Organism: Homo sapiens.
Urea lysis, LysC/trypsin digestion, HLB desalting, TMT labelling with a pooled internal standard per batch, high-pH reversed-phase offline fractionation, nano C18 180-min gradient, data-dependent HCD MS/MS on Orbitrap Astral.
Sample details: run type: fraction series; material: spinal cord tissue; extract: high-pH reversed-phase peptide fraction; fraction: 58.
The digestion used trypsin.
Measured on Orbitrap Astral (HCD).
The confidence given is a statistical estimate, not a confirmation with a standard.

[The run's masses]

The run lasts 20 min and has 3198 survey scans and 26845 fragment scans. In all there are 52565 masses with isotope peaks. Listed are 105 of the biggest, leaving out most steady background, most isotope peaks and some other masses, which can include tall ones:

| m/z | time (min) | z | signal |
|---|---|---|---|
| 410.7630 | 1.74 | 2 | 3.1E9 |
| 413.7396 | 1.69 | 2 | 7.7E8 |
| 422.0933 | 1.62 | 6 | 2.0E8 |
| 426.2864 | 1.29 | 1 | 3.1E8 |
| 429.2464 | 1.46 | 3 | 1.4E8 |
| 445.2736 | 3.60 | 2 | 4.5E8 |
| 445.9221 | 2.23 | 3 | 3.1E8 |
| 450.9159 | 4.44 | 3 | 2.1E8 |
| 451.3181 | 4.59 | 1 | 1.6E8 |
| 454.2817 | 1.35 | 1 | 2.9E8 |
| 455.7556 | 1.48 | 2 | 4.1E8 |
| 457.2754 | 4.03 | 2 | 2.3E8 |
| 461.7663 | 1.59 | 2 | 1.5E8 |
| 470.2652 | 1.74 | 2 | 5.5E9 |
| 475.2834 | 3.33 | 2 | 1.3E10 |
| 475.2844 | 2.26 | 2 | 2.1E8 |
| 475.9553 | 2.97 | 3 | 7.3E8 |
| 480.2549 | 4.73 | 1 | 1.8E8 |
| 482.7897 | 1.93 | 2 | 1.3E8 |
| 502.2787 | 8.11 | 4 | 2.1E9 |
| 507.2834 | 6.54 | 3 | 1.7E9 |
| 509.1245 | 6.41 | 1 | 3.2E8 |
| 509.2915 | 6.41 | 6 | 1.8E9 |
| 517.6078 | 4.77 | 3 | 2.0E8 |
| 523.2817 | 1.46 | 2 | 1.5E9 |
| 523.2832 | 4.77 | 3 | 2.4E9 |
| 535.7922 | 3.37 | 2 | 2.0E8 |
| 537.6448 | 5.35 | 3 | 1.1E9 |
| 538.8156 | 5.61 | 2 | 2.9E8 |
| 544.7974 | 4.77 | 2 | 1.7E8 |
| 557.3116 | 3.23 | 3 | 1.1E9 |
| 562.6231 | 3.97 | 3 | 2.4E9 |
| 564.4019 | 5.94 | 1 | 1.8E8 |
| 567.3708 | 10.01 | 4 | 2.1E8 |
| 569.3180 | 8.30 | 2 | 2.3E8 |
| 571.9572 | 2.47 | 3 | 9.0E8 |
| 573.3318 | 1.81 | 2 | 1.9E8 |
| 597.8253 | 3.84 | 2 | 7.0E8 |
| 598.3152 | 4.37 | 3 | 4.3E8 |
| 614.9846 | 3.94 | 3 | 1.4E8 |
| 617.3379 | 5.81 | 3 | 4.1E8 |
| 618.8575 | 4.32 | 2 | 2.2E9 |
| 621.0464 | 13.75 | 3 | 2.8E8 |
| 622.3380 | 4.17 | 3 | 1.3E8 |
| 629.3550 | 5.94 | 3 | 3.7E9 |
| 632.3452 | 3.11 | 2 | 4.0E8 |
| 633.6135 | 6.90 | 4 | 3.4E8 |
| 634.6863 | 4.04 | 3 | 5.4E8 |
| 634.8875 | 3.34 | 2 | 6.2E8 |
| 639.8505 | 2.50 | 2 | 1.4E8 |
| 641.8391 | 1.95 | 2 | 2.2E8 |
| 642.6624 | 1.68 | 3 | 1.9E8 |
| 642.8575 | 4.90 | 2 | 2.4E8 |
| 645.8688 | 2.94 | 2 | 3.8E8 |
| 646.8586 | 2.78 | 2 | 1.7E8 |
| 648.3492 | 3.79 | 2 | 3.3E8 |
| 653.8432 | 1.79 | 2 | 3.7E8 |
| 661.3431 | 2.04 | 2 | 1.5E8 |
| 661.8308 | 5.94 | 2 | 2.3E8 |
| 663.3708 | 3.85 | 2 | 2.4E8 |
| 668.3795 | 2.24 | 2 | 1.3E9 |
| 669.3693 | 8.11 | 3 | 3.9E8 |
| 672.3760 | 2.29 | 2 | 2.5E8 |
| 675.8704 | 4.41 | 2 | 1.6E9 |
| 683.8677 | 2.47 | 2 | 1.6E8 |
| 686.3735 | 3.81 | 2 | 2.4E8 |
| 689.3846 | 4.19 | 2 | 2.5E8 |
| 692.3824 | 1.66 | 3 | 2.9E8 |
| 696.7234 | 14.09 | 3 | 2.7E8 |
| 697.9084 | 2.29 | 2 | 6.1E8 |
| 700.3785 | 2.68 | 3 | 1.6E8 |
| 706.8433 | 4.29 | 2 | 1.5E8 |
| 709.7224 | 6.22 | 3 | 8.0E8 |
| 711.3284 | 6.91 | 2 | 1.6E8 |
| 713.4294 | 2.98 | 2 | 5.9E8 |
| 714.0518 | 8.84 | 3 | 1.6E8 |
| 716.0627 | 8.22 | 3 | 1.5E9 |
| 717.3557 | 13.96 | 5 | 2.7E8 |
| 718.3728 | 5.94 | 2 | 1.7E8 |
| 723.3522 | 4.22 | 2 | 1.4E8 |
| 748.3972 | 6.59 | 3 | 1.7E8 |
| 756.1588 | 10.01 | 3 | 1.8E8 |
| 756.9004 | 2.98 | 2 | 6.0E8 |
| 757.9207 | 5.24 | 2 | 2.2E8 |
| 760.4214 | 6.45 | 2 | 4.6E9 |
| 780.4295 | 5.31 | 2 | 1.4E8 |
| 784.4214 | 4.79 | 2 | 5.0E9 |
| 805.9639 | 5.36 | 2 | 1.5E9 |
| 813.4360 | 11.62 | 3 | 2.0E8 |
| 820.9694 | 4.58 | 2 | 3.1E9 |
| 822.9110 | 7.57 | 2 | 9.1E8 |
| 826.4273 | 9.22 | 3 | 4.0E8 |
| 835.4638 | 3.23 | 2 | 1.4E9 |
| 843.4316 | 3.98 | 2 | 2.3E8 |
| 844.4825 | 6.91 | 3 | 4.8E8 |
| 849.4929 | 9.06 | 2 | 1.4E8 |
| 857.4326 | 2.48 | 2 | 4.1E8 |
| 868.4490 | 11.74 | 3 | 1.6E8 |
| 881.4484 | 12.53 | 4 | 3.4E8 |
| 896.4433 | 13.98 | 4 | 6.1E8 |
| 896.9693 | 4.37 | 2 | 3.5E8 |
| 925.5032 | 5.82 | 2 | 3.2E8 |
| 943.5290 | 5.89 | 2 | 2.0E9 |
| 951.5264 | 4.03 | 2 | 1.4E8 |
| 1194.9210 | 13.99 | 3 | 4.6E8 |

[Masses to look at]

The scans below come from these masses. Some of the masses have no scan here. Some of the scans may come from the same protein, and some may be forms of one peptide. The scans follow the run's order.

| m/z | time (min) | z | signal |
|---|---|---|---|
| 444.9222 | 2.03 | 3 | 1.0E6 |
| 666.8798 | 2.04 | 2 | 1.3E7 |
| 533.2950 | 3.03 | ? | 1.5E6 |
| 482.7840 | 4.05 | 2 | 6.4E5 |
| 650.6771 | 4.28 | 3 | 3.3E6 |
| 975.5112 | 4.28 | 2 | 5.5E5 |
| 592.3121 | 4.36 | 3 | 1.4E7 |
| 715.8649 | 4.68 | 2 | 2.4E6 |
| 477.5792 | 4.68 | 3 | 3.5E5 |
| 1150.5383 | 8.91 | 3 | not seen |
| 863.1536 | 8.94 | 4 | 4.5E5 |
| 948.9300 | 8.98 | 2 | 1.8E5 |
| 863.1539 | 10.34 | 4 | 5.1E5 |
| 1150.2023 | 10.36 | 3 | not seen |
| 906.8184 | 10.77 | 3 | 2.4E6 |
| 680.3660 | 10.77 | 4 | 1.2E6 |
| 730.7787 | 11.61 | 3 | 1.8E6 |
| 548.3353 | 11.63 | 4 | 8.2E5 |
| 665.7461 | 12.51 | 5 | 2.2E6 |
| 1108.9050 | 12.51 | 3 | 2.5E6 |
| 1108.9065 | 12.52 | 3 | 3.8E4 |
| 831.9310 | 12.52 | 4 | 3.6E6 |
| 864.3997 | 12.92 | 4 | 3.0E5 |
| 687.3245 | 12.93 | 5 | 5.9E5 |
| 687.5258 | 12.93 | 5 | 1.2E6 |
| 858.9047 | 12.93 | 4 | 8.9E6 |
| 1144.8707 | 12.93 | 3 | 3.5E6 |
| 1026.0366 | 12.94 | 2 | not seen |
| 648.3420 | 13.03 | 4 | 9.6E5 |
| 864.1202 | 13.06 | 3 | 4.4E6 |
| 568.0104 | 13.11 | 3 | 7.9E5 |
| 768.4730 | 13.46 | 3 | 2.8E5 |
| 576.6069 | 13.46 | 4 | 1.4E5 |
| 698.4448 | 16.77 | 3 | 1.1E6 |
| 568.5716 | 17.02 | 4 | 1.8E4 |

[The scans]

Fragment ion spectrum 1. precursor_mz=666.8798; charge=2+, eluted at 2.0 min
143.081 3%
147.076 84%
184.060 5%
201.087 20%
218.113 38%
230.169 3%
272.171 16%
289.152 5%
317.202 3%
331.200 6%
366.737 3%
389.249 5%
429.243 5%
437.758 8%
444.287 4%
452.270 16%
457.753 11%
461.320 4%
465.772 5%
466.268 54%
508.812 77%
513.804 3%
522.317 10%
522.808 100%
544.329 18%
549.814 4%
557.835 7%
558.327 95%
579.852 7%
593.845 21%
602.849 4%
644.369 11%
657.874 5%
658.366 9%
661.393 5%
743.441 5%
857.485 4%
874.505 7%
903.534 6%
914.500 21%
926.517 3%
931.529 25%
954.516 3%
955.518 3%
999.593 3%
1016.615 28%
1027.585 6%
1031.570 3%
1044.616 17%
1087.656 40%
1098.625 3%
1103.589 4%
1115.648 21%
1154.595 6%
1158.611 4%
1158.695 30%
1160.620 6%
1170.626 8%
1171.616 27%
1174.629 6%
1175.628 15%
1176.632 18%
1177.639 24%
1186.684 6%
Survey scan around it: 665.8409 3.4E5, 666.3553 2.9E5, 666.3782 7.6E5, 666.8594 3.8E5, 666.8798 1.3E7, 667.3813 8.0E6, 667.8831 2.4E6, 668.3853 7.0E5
Assigned peaks:
- y1, 147.076
- y2, 218.113
- y3, 289.152
- b1, 461.320
- b3, 661.393
- b5, 874.505
- b5^2, 437.758
- b6, 931.529
- b6^2, 466.268
- b7, 1044.616
- b7^2, 522.808
- b8, 1115.648
- b8^2, 558.327
- b9, 1186.684
- b9^2, 593.845
- y2-17, 201.087
- b3-17, 644.369
- b4-17, 743.441
- b5-17, 857.485
- b5-17^2, 429.243
- b6-17, 914.500
- b6-17^2, 457.753
- b7-17, 1027.585
- b7-18^2, 513.804
- b8-17, 1098.625
- b8-17^2, 549.814
- a6, 903.534
- a7, 1016.615
- a8, 1087.656
- a9, 1158.695
- precursor-18^2, 657.874
- precursor-17^2, 658.366
- internal-AA, 143.081
Proposed peptide: (+304.21)-RAEVNGLAAQ
Confidence in the match: 0.99

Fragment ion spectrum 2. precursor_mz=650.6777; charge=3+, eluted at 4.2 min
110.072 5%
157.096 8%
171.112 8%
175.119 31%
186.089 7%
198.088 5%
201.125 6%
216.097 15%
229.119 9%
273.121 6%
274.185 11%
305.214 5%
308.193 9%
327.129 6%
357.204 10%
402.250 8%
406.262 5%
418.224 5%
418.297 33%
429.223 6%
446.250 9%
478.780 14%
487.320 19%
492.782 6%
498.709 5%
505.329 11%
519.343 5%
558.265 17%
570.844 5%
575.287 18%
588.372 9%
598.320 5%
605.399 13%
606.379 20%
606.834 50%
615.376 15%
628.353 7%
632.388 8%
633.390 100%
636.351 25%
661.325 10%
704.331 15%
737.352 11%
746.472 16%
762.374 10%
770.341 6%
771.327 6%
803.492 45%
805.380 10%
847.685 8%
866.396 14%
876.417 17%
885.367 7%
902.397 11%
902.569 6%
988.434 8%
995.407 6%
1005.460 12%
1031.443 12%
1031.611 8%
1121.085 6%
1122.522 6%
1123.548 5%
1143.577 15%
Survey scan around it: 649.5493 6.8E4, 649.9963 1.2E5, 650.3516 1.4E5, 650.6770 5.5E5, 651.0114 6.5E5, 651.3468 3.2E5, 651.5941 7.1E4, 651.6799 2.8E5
Assigned peaks:
- y1, 175.119
- y3, 446.250
- y4, 575.287
- y5, 704.331
- y6, 805.380
- b1, 418.297
- b2, 505.329
- b3, 633.390
- b4, 746.472
- b5, 803.492
- b6, 902.569
- b7, 1031.611
- y3-17, 429.223
- y4-17, 558.265
- y7-17, 902.397
- y8-17, 1031.443
- b2-18, 487.320
- b3-18, 615.376
- a3, 605.399
- internal-GV, 157.096
- internal-IG, 171.112
- internal-SQ-18, 198.088
- internal-VE-28, 201.125
- internal-SQ, 216.097
- internal-VE, 229.119
- cleaved tag, 305.214
Proposed peptide: (+304.21)-LSQIGVENTEENR(+0.98)R
Confidence in the match: 0.90

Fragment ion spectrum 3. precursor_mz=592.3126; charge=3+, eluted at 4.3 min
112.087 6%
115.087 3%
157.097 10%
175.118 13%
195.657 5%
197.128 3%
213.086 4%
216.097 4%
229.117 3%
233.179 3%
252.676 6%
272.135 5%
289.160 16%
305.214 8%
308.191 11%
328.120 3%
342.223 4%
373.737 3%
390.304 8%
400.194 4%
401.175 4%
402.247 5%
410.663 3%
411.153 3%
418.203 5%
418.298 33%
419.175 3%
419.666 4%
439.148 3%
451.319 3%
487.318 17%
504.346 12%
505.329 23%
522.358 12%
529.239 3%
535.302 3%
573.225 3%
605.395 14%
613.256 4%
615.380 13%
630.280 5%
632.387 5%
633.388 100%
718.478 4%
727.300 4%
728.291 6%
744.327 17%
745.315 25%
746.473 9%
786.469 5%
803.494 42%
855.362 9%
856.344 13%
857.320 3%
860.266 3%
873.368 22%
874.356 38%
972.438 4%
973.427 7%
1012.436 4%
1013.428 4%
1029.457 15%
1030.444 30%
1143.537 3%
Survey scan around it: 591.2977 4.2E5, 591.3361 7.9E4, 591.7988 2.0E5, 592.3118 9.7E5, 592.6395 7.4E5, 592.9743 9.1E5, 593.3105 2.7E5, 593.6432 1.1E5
Assigned peaks:
- y1, 175.118
- y2, 289.160
- y3, 418.203
- y5, 630.280
- y6, 744.327
- y7, 873.368
- y8, 972.438
- y9, 1029.457
- b1, 418.298
- b2, 505.329
- b3, 633.388
- b4, 746.473
- b5, 803.494
- y2-17, 272.135
- y3-18, 400.194
- y3-17, 401.175
- y4-18, 529.239
- y5-17, 613.256
- y6-17, 727.300
- y7-18, 855.362
- y7-17, 856.344
- y9-17, 1012.436
- b2-18, 487.318
- b3-18, 615.380
- b5-17, 786.469
- a1, 390.304
- a3, 605.395
- a4, 718.478
- internal-GV, 157.097
- internal-T(-18.01)E, 213.086
- internal-SQ, 216.097
- internal-VE, 229.117
- immonium R-17, 112.087
- cleaved tag, 305.214
Proposed peptide: (+304.21)-LSQIGVENT(-18.01)EENR
Confidence in the match: 0.45
Not ruled out: (+304.21)-LSQIGVENTE(-18.01)ENR - 0.40
Too few site-determining ions to place the modification firmly.

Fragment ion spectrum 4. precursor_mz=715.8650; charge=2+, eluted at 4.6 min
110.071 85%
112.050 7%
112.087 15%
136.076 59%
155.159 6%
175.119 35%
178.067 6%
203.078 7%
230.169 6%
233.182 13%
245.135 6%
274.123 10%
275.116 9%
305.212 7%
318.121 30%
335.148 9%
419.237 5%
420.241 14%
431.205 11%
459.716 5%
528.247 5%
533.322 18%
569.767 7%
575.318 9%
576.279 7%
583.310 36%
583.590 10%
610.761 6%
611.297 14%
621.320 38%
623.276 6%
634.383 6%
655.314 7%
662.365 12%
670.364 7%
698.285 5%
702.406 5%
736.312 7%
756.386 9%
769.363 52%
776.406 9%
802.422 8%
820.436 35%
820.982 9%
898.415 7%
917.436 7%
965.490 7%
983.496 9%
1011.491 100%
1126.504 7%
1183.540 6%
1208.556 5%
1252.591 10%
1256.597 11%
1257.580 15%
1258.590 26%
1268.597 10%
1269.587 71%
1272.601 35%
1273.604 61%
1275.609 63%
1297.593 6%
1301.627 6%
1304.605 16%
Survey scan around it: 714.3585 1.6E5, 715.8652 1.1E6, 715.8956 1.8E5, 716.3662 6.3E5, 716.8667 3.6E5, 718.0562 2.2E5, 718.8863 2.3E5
Assigned peaks:
- y1, 175.119
- y2, 335.148
- y4, 611.297
- y6, 769.363
- y7, 898.415
- y8, 1011.491
- b1, 420.241
- b2, 533.322
- b3, 662.365
- b5, 820.436
- b6, 983.496
- y2-17, 318.121
- y3-17, 431.205
- b5-18, 802.422
- b6-18, 965.490
- immonium R-17, 112.087
- immonium Y, 136.076
- cleaved tag, 305.212
Proposed peptide: (+304.21)-DLEGTYLC(+57.02)R
Confidence in the match: 0.99

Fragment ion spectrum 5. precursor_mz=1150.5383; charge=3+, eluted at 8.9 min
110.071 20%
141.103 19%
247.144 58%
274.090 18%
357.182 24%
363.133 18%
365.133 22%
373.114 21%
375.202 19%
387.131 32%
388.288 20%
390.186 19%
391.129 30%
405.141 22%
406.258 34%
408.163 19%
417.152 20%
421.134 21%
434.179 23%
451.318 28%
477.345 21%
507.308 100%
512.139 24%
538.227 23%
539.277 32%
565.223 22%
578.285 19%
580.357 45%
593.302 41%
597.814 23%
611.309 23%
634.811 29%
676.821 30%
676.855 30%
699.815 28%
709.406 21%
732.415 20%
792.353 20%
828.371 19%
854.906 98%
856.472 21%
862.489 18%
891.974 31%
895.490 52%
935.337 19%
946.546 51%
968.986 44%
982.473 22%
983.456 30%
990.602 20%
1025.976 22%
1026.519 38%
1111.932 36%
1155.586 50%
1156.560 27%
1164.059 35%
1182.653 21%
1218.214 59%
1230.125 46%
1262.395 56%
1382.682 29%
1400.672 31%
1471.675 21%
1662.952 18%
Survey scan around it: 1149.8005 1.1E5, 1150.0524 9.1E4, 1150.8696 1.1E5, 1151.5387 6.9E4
Assigned peaks:
- y1, 451.318
- y2, 580.357
- y3, 709.406
- y4, 856.472
- y8, 1400.672
- y20^2, 1471.675
- b1, 406.258
- b2, 507.308
- b4, 732.415
- b5, 895.490
- b6, 1026.519
- b7, 1155.586
- y8-18, 1382.682
- internal-ENM(+15.99)-18, 373.114
- internal-QVF, 375.202
- internal-M(+15.99)EQ-18, 387.131
- internal-ENM(+15.99), 391.129
- internal-M(+15.99)EQ, 405.141
- internal-QC(+57.02)Q, 417.152
Proposed peptide: (+304.21)-TTPQYMENM(+15.99)EQVFEQC(+57.02)QQFEEK(+304.21) isolated at M+1
Confidence in the match: 0.98

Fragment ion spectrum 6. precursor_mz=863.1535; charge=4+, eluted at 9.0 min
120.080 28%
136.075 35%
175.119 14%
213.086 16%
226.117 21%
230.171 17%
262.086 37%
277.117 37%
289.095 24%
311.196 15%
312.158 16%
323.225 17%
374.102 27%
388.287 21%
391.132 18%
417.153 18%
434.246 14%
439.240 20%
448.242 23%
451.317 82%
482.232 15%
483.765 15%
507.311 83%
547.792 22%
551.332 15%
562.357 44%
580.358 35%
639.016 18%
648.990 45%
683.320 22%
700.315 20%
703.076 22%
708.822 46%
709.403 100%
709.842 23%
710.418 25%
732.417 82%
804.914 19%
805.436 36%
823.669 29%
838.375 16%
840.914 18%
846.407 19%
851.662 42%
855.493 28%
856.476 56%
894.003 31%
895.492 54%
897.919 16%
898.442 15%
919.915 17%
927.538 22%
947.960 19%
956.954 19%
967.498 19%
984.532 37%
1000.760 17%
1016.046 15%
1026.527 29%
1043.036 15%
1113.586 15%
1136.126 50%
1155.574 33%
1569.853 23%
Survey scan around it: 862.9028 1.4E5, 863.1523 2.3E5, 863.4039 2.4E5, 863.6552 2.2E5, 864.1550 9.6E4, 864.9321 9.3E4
Assigned peaks:
- y1, 451.317
- y2, 580.358
- y3, 709.403
- y4, 856.476
- y5, 984.532
- b2, 507.311
- b4, 732.417
- b5, 895.492
- b6, 1026.527
- b7, 1155.574
- y2-18, 562.357
- y5-17, 967.498
- y5-18^2, 483.765
- y6-18^2, 547.792
- internal-PQ, 226.117
- internal-NM(+15.99), 262.086
- internal-FE, 277.117
- internal-QC(+57.02), 289.095
- internal-ENM(+15.99), 391.132
- internal-QC(+57.02)Q, 417.153
- immonium F, 120.080
- immonium Y, 136.075
Proposed peptide: (+304.21)-TTPQYMENM(+15.99)EQVFEQC(+57.02)QQFEEK(+304.21) isolated at M+1
Confidence in the match: 0.90

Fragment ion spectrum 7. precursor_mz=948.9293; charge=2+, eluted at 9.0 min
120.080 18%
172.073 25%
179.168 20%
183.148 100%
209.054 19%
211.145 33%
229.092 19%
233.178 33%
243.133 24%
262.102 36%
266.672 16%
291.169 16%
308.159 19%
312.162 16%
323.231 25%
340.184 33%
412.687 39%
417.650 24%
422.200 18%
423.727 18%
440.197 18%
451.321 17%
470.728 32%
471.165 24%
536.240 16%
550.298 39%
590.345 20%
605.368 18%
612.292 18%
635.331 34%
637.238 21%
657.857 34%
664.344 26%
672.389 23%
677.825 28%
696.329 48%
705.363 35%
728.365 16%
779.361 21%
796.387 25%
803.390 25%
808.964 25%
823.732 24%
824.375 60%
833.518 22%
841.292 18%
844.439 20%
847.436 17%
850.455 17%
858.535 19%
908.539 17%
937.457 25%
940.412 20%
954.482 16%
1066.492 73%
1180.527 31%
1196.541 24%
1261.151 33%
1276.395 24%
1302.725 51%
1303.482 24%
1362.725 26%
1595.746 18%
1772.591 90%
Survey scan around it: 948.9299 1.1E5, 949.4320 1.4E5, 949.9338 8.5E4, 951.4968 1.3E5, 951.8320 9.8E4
Assigned peaks:
- y2, 262.102
- b2, 550.298
- b3, 664.344
- b4, 824.375
- b5, 937.457
- b6, 1066.492
- b7-17, 1180.527
- precursor-17^2, 940.412
Proposed peptide: (+304.21)-NMNC(+57.02)IEMGGNPLEN
Confidence in the match: 0.70

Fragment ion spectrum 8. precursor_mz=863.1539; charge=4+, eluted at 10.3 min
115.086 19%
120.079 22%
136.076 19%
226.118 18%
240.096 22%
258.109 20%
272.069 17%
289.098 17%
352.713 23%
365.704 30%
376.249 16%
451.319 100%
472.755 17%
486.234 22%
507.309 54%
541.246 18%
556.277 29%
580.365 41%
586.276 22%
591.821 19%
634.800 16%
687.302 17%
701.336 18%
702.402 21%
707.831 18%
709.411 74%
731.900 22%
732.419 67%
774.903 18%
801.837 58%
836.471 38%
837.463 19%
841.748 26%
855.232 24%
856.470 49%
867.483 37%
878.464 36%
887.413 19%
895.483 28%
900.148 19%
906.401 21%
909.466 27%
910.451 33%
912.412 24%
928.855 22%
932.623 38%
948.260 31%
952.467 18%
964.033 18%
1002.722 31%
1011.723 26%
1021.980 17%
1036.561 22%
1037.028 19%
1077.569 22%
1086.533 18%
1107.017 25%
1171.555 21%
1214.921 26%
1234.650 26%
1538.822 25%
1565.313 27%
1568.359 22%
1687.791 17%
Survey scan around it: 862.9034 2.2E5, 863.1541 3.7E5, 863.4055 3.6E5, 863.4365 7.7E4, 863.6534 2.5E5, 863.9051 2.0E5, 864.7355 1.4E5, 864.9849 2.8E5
Assigned peaks:
- y1, 451.319
- y2, 580.365
- y3, 709.411
- y4, 856.470
- y12^2, 952.467
- b2, 507.309
- b4, 732.419
- b5, 895.483
- b7, 1171.555
- b5-17, 878.464
- a5, 867.483
- immonium F, 120.079
- immonium Y, 136.076
Proposed peptide: (+304.21)-TTPQYM(+15.99)ENMEQVFEQC(+57.02)QQFEEK(+304.21) isolated at M+1
Confidence in the match: 0.85

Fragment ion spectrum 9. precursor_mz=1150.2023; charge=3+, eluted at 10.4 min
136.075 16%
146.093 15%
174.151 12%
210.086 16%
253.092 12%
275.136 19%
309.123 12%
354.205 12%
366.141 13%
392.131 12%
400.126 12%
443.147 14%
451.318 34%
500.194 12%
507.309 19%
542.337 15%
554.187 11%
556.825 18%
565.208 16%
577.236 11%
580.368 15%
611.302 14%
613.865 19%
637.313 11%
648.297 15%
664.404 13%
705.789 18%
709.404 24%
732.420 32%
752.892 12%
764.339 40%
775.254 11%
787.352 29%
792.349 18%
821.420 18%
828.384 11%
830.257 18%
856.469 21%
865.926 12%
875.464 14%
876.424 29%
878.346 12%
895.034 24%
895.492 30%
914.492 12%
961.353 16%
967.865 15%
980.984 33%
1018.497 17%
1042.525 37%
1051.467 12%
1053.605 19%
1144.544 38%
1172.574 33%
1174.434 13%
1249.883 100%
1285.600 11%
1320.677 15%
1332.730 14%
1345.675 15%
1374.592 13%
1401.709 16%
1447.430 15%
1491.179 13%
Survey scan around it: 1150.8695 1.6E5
Assigned peaks:
- y1, 451.318
- y2, 580.368
- y3, 709.404
- y4, 856.469
- b2, 507.309
- b4, 732.420
- b5, 895.492
- b6, 1042.525
- b8, 1285.600
- precursor-17^3, 1144.544
- internal-YM(+15.99)EN, 554.187
- internal-FEQC(+57.02), 565.208
- immonium Y, 136.075
Proposed peptide: (+304.21)-TTPQYM(+15.99)ENMEQVFEQC(+57.02)QQFEEK(+304.21)
Confidence in the match: 0.90

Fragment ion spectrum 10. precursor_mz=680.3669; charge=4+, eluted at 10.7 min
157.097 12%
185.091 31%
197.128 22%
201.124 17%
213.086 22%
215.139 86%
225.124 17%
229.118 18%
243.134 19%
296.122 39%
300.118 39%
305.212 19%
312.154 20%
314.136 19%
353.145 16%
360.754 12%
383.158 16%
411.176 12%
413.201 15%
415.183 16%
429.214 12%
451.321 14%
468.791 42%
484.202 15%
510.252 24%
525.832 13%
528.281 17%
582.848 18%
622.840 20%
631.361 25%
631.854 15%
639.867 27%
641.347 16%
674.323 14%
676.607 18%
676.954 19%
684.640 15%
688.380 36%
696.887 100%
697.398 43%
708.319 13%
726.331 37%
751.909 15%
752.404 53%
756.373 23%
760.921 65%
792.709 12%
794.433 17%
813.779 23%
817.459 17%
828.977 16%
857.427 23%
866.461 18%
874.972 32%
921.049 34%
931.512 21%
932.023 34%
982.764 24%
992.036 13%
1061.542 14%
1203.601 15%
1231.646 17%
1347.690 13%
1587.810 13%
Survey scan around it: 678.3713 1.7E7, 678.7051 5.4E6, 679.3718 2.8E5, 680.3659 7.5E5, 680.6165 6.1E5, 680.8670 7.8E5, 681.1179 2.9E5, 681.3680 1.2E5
Assigned peaks:
- y1, 451.321
- y3^2, 360.754
- y5^2, 468.791
- y7^2, 582.848
- y8^2, 639.867
- y9^2, 696.887
- y10^2, 760.921
- y11^2, 817.459
- y12^2, 874.972
- y13^2, 931.512
- b2, 243.134
- b8, 857.427
- y8-17^2, 631.361
- y9-17^2, 688.380
- y10-18^2, 751.909
- y10-17^2, 752.404
- y12-17^2, 866.461
- b2-18, 225.124
- b3-18, 312.154
- b7-18, 726.331
- a2, 215.139
- internal-SP-28, 157.097
- internal-SP, 185.091
- internal-IS, 201.124
- internal-PD, 213.086
- internal-LD, 229.118
- internal-PDT-18, 296.122
- internal-SPD, 300.118
- internal-PDT, 314.136
- internal-ISPD, 413.201
- internal-PDTT, 415.183
- internal-PDTTLL, 641.347
- cleaved tag, 305.212
Proposed peptide: EISPDTTLLDLQNNDISELRK(+304.21)
Confidence in the match: 0.99

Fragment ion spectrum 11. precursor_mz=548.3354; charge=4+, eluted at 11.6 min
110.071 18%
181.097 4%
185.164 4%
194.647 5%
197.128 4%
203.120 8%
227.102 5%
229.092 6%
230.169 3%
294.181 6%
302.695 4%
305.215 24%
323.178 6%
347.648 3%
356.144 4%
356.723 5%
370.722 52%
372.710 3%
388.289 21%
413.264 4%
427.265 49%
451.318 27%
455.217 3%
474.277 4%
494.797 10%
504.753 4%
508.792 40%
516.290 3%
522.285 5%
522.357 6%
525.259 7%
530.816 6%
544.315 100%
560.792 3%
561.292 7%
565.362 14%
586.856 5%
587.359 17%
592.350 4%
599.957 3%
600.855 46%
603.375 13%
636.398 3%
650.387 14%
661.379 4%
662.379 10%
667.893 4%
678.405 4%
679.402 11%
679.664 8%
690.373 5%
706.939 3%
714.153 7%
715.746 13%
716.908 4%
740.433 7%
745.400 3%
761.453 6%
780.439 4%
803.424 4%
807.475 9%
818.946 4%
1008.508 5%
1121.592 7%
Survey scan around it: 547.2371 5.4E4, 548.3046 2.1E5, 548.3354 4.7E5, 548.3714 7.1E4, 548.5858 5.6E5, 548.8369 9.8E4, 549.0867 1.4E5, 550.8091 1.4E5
Assigned peaks:
- y1, 451.318
- y2, 565.362
- y3, 679.402
- b3, 603.375
- b4, 740.433
- b4^2, 370.722
- b5^2, 427.265
- b6^2, 508.792
- b7^2, 544.315
- b8^2, 600.855
- b9^2, 650.387
- b10^2, 706.939
- y3-17, 662.379
- y4-17, 761.453
- b8-17^2, 592.350
- internal-NN, 229.092
- immonium H, 110.071
- cleaved tag, 305.215
Proposed peptide: (+304.21)-GLQHLYALVLVNNK(+304.21)
Confidence in the match: 0.99

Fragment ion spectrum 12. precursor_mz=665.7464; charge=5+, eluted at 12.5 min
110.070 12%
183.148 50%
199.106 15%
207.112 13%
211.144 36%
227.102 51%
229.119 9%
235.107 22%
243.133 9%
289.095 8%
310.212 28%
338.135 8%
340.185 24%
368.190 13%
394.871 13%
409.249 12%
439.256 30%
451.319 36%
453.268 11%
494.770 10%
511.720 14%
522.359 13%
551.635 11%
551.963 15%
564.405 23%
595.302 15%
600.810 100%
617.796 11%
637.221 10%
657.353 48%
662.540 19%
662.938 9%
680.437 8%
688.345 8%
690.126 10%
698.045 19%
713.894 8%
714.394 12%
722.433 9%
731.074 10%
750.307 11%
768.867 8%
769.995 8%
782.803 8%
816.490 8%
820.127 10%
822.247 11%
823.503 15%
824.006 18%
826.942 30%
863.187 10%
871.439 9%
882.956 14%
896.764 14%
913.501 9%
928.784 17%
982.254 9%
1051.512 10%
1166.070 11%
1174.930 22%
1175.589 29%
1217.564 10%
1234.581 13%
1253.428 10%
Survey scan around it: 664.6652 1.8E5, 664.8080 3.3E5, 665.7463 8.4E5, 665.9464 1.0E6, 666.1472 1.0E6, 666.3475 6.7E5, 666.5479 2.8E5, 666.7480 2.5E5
Assigned peaks:
- y1, 451.319
- y2, 564.405
- y4, 816.490
- y6^2, 494.770
- y8^2, 600.810
- y9^2, 657.353
- y10^2, 713.894
- y12^2, 826.942
- y12^3, 551.635
- b2, 235.107
- b11, 1234.581
- y5-18, 913.501
- y13-17^2, 882.956
- b11-17, 1217.564
- a2, 207.112
- internal-IVP, 310.212
- internal-PEI, 340.185
- internal-PIVE, 439.256
- internal-PEIL, 453.268
- internal-PDGDHD, 637.221
- immonium H, 110.070
- y10^2 isotope, 714.394
Proposed peptide: YASIC(+57.02)QQNGIVPIVEPEILPDGDHDLK(+304.21)
Confidence in the match: 0.90

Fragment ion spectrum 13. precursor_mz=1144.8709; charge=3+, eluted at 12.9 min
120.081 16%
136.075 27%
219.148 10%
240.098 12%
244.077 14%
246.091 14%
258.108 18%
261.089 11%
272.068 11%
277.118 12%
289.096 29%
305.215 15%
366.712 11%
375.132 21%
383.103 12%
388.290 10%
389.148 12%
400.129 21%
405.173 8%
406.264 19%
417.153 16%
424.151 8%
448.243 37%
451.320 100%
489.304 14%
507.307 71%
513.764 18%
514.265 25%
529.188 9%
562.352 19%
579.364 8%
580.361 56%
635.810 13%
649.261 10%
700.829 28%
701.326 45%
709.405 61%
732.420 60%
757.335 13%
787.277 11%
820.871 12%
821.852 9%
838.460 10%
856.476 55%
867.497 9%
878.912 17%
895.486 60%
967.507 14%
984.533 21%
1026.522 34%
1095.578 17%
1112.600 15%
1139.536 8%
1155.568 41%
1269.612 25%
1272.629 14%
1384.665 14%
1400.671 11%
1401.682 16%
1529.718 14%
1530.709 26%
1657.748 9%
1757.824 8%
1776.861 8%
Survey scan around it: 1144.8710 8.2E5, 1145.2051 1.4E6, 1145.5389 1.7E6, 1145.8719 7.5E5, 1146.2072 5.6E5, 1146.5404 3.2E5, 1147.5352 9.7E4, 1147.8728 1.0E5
Compared with scan 9, this peptide measures about 15.99 Da lighter. Shared peaks include that scan's b2, b4, b5, y1, y2, y3 and y4. Shifted by that mass: scan 9's b6 to 1026.522, b8 to 1269.612.
Assigned peaks:
- y1, 451.320
- y2, 580.361
- y3, 709.405
- y4, 856.476
- y5, 984.533
- y6, 1112.600
- y7, 1272.629
- y15^2, 1139.536
- b1, 406.264
- b2, 507.307
- b4, 732.420
- b5, 895.486
- b6, 1026.522
- b7, 1155.568
- b8, 1269.612
- b9, 1400.671
- b10, 1529.718
- b11, 1657.748
- y2-18, 562.352
- y4-18, 838.460
- y5-17, 967.507
- y6-17, 1095.578
- y11-18, 1757.824
- b2-18, 489.304
- internal-EQ-18, 240.098
- internal-NM, 246.091
- internal-EQ, 258.108
- internal-ME, 261.089
- internal-FE, 277.118
- internal-QC(+57.02), 289.096
- internal-MEN, 375.132
- internal-MEQ, 389.148
- internal-QC(+57.02)Q, 417.153
- internal-YME, 424.151
- internal-PQYME, 649.261
- immonium F, 120.081
- immonium Y, 136.075
- cleaved tag, 305.215
- b9 isotope, 1401.682
Proposed peptide: (+304.21)-TTPQYMENMEQVFEQC(+57.02)QQFEEK(+304.21)
Confidence in the match: 0.99

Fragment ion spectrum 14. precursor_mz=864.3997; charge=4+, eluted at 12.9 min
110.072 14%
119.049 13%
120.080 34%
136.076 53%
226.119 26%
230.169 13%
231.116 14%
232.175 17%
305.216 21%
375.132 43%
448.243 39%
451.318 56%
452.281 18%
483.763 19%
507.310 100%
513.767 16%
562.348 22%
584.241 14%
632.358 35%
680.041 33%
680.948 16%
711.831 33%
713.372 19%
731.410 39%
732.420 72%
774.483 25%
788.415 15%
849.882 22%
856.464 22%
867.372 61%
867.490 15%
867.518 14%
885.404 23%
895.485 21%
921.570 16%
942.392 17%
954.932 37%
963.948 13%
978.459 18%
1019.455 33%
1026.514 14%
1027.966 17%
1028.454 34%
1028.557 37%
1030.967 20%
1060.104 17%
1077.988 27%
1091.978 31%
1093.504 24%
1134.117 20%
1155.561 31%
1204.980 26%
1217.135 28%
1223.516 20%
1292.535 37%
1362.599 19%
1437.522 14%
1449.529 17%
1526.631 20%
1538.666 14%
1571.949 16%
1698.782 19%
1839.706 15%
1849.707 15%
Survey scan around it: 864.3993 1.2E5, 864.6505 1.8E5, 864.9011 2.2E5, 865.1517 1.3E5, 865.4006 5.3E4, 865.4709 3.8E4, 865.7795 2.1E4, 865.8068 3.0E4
Assigned peaks: none made
Proposed peptide: no confident match

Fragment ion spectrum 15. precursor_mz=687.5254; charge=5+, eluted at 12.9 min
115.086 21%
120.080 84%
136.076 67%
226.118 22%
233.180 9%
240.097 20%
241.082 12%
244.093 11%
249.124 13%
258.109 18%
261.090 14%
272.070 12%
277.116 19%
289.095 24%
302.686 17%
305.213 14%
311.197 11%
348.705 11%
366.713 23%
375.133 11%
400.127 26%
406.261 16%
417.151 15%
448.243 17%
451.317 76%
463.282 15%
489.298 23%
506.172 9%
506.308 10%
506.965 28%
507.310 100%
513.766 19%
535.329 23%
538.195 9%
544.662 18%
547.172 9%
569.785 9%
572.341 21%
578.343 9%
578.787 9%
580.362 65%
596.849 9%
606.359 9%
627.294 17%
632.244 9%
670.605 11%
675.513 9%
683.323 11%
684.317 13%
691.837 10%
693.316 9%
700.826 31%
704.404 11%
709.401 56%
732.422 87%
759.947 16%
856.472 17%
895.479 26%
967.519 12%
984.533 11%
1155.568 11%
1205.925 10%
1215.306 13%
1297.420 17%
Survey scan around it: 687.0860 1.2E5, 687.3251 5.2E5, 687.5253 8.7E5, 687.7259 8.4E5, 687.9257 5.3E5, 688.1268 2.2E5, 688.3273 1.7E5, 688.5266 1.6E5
Assigned peaks:
- y1, 451.317
- y2, 580.362
- y3, 709.401
- y4, 856.472
- y5, 984.533
- b1, 406.261
- b2, 507.310
- b4, 732.422
- b5, 895.479
- b7, 1155.568
- y8-18^2, 691.837
- b2-18, 489.298
- internal-PQ, 226.118
- internal-EQ-18, 240.097
- internal-EN, 244.093
- internal-FE-28, 249.124
- internal-EQ, 258.109
- internal-ME, 261.090
- internal-FE, 277.116
- internal-QC(+57.02), 289.095
- internal-MEN, 375.133
- internal-QC(+57.02)Q, 417.151
- internal-MENM, 506.172
- internal-YMEN, 538.195
- immonium F, 120.080
- immonium Y, 136.076
- cleaved tag, 305.213
Proposed peptide: (+304.21)-TTPQYMENMEQVFEQC(+57.02)QQFEEK(+304.21) isolated at M+1
Confidence in the match: 0.90

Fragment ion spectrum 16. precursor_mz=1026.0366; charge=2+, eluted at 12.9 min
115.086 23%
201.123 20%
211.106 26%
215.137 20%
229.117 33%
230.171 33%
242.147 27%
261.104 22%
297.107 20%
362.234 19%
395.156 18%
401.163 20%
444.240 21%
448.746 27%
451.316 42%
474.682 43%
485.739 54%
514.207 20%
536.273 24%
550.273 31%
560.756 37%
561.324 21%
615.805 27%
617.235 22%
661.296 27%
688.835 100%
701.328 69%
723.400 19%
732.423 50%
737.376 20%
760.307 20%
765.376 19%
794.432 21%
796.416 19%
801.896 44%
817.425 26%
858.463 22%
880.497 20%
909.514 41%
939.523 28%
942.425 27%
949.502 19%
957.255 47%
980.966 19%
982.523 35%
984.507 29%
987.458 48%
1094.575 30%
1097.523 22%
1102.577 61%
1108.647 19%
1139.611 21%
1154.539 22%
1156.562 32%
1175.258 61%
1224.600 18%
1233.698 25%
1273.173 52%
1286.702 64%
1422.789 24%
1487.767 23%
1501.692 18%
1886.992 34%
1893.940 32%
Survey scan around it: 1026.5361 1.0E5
Assigned peaks:
- y1, 451.316
- y5, 939.523
- y6, 1102.577
- y8, 1286.702
- b4, 765.376
- b6, 949.502
Proposed peptide: (+304.21)-EEAMIAYVEEMK(+304.21)
Confidence in the match: 0.90

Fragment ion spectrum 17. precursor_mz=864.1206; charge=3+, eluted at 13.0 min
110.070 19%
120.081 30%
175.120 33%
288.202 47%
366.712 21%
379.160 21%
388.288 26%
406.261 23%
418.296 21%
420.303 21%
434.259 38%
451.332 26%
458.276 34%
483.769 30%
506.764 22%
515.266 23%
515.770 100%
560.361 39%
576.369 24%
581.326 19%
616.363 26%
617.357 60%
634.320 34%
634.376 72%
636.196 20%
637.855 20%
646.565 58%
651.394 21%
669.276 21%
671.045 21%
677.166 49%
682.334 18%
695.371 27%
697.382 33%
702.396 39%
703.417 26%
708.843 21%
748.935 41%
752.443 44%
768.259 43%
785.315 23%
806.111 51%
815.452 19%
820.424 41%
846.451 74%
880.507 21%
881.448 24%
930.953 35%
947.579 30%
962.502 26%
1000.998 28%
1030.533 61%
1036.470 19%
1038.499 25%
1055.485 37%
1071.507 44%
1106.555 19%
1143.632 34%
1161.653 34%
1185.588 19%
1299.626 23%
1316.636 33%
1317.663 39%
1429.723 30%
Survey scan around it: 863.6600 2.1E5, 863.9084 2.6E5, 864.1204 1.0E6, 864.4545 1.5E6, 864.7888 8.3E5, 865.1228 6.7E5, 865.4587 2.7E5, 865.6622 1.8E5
Assigned peaks:
- y1, 175.120
- y2, 288.202
- y5, 617.357
- y11, 1316.636
- y12, 1429.723
- b1, 434.259
- b3, 634.376
- b5, 846.451
- b8, 1161.653
- y9-17, 1071.507
- y11-17, 1299.626
- b3-18, 616.363
- b7-18, 1030.533
- b8-18, 1143.632
- a1, 406.261
Proposed peptide: (+304.21)-EISPDTTLLDLQNNDISELR
Confidence in the match: 0.90

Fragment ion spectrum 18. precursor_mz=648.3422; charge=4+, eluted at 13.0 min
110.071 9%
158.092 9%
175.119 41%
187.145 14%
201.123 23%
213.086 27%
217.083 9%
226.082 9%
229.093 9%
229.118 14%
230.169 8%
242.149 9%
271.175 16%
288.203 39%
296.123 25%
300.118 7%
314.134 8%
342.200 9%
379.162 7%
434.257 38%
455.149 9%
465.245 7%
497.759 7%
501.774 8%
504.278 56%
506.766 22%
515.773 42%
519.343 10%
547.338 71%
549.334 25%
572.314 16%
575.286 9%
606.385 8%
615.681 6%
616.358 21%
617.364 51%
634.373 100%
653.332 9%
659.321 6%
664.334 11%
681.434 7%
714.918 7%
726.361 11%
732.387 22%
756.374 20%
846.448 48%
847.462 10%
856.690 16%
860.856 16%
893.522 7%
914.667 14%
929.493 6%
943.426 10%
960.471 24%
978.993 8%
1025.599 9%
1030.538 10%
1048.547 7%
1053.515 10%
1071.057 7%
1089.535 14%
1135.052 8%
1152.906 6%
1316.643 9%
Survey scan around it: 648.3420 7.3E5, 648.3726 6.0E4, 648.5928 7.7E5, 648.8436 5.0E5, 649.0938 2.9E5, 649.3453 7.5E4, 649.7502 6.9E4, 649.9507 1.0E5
The same neutral mass as scan 17, in a different charge state and at about the same time. The peaks in common include that scan's b1, b3, b5, y1, y2, y5 and y11.
Assigned peaks:
- y1, 175.119
- y2, 288.203
- y4, 504.278
- y5, 617.364
- y6, 732.387
- y8, 960.471
- y11, 1316.643
- y17^2, 978.993
- b1, 434.257
- b2, 547.338
- b3, 634.373
- b5, 846.448
- b7, 1048.547
- y1-17, 158.092
- y2-17, 271.175
- b3-18, 616.358
- b6-18, 929.493
- b7-18, 1030.538
- a2, 519.343
- a3, 606.385
- internal-IS, 201.123
- internal-PD, 213.086
- internal-DT, 217.083
- internal-NN, 229.093
- internal-LD, 229.118
- internal-LQ, 242.149
- internal-PDT-18, 296.123
- internal-SPD, 300.118
- internal-PDT, 314.134
- internal-LLD, 342.200
Proposed peptide: (+304.21)-EISPDTTLLDLQNNDISELR
Confidence in the match: 0.99

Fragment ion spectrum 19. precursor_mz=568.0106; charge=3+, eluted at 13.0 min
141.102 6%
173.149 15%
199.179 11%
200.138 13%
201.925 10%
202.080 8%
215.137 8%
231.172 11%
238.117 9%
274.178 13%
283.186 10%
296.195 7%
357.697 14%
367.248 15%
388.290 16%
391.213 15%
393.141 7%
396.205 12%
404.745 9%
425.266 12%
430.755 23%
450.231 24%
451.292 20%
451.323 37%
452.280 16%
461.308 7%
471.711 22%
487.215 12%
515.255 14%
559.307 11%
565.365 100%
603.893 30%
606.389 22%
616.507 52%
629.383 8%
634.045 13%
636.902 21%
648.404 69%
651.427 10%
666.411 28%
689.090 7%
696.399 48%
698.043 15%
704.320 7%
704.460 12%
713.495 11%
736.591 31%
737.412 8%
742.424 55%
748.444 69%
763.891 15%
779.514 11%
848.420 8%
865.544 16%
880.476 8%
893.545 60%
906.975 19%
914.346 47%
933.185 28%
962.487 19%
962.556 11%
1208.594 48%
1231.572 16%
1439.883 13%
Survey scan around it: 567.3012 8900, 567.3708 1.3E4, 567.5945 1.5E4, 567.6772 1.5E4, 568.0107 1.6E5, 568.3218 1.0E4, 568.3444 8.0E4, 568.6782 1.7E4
Assigned peaks:
- y1, 451.323
- y2^2, 283.186
- y3, 696.399
- b1, 452.280
- b2, 565.365
- b3, 666.411
- b5, 893.545
- b3-18, 648.404
- a5, 865.544
Proposed peptide: (+304.21)-FLTINIMNK(+304.21)
Confidence in the match: 0.99

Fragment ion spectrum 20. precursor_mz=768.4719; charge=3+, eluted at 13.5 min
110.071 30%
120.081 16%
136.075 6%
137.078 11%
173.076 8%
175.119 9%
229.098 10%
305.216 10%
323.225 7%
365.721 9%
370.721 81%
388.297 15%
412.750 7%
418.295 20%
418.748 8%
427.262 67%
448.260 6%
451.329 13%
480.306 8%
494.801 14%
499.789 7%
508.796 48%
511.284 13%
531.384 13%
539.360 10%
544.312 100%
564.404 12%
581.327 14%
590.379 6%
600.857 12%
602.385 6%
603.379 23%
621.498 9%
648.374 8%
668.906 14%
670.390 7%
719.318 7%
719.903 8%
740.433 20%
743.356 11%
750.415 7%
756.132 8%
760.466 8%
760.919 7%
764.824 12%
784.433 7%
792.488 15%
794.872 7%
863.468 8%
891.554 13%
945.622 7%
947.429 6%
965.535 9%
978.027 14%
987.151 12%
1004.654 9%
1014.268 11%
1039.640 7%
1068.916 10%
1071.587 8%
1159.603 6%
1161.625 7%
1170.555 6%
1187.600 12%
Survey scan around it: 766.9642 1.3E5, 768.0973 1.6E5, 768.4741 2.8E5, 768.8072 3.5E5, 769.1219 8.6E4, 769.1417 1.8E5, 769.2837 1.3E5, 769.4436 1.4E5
Against scan 11, this peptide measures about 113.08 Da heavier. The peaks in common include that scan's b3, b4, b4^2, b5^2, b6^2, b7^2 and b8^2. Moved by the same mass: scan 11's y1 to 564.404 (y2 here), y3 to 792.488 (y4 here).
Assigned peaks:
- y2, 564.404
- y4, 792.488
- y5, 891.554
- y6, 1004.654
- b3, 603.379
- b4, 740.433
- b4^2, 370.721
- b5^2, 427.262
- b6^2, 508.796
- b7^2, 544.312
- b8^2, 600.857
- b5-17^2, 418.748
- b6-18^2, 499.789
- internal-VNNK(+304.21), 760.466
- immonium H, 110.071
- immonium Y, 136.075
- cleaved tag, 305.216
Proposed peptide: (+304.21)-GLQHLYALVLVNNK(+304.21)I
Confidence in the match: 0.98

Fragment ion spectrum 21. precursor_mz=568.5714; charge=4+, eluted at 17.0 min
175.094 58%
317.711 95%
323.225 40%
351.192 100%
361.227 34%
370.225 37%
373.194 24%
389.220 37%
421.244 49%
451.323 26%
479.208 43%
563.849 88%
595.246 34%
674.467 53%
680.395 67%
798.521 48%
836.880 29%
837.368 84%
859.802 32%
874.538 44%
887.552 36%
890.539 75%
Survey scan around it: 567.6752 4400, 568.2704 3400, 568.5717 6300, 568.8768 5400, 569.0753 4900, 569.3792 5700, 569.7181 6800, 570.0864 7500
Assigned peaks: none made
Proposed peptide: not identified

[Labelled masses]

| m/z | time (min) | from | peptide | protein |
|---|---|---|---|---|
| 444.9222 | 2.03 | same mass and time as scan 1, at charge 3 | (+304.21)-RAEVNGLAAQ | ALDOC |
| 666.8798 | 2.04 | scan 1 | (+304.21)-RAEVNGLAAQ | ALDOC |
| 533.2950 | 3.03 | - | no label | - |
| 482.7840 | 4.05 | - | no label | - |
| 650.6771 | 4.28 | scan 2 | (+304.21)-LSQIGVENTEENR(+0.98)R | ALDOC |
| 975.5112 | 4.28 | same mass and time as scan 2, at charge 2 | (+304.21)-LSQIGVENTEENR(+0.98)R | ALDOC |
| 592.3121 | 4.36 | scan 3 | (+304.21)-LSQIGVENT(-18.01)EENR (site uncertain) | ALDOC |
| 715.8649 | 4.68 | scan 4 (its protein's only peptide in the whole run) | (+304.21)-DLEGTYLC(+57.02)R | ICAM1 (rests on one peptide) |
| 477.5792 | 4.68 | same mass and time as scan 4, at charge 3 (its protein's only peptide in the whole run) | (+304.21)-DLEGTYLC(+57.02)R | ICAM1 (rests on one peptide) |
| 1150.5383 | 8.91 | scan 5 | (+304.21)-TTPQYMENM(+15.99)EQVFEQC(+57.02)QQFEEK(+304.21) isolated at M+1 | PACSIN1 |
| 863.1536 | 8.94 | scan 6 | (+304.21)-TTPQYMENM(+15.99)EQVFEQC(+57.02)QQFEEK(+304.21) isolated at M+1 | PACSIN1 |
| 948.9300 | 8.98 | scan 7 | (+304.21)-NMNC(+57.02)IEMGGNPLEN (uncertain) | BGN, if the peptide is right |
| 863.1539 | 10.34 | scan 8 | (+304.21)-TTPQYM(+15.99)ENMEQVFEQC(+57.02)QQFEEK(+304.21) isolated at M+1 | PACSIN1 |
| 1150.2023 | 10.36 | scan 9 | (+304.21)-TTPQYM(+15.99)ENMEQVFEQC(+57.02)QQFEEK(+304.21) | PACSIN1 |
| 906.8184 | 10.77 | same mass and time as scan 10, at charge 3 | EISPDTTLLDLQNNDISELRK(+304.21) | BGN |
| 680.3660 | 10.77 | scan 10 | EISPDTTLLDLQNNDISELRK(+304.21) | BGN |
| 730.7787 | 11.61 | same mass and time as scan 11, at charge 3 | (+304.21)-GLQHLYALVLVNNK(+304.21) | BGN |
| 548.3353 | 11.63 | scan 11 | (+304.21)-GLQHLYALVLVNNK(+304.21) | BGN |
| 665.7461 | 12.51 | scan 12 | YASIC(+57.02)QQNGIVPIVEPEILPDGDHDLK(+304.21) | ALDOC (or a close relative) |
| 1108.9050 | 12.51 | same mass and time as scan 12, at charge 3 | YASIC(+57.02)QQNGIVPIVEPEILPDGDHDLK(+304.21) | ALDOC (or a close relative) |
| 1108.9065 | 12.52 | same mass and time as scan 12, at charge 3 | YASIC(+57.02)QQNGIVPIVEPEILPDGDHDLK(+304.21) | ALDOC (or a close relative) |
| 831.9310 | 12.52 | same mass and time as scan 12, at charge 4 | YASIC(+57.02)QQNGIVPIVEPEILPDGDHDLK(+304.21) | ALDOC (or a close relative) |
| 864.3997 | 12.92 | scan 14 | no label | - |
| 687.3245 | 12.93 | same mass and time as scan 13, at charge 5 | (+304.21)-TTPQYMENMEQVFEQC(+57.02)QQFEEK(+304.21) | PACSIN1 |
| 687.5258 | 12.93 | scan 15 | (+304.21)-TTPQYMENMEQVFEQC(+57.02)QQFEEK(+304.21) isolated at M+1 | PACSIN1 |
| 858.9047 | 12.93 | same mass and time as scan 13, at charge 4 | (+304.21)-TTPQYMENMEQVFEQC(+57.02)QQFEEK(+304.21) | PACSIN1 |
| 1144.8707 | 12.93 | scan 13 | (+304.21)-TTPQYMENMEQVFEQC(+57.02)QQFEEK(+304.21) | PACSIN1 |
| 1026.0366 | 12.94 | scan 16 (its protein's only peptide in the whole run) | (+304.21)-EEAMIAYVEEMK(+304.21) | ACBD5 (rests on one peptide) |
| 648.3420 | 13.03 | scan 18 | (+304.21)-EISPDTTLLDLQNNDISELR | BGN |
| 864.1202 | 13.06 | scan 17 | (+304.21)-EISPDTTLLDLQNNDISELR | BGN |
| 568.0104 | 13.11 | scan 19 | (+304.21)-FLTINIMNK(+304.21) | PREPL |
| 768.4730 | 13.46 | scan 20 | (+304.21)-GLQHLYALVLVNNK(+304.21)I | BGN |
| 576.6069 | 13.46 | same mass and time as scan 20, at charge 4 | (+304.21)-GLQHLYALVLVNNK(+304.21)I | BGN |
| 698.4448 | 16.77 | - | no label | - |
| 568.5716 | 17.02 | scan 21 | no label | - |

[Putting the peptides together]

- Scans 1, 2, 3 and 12: 4 peptides of Fructose-bisphosphate aldolase C (ALDOC, P09972). These scans cover residues 44-57, 174-200 and 331-340 of its 364 residues. 1 of the peptides could also come from a close relative.
- Scans 10, 11, 17, 18 and 20: 4 peptides of Biglycan (BGN, P21810). These scans cover residues 87-107 and 112-126 of its 368 residues. Scan 7 may belong here too.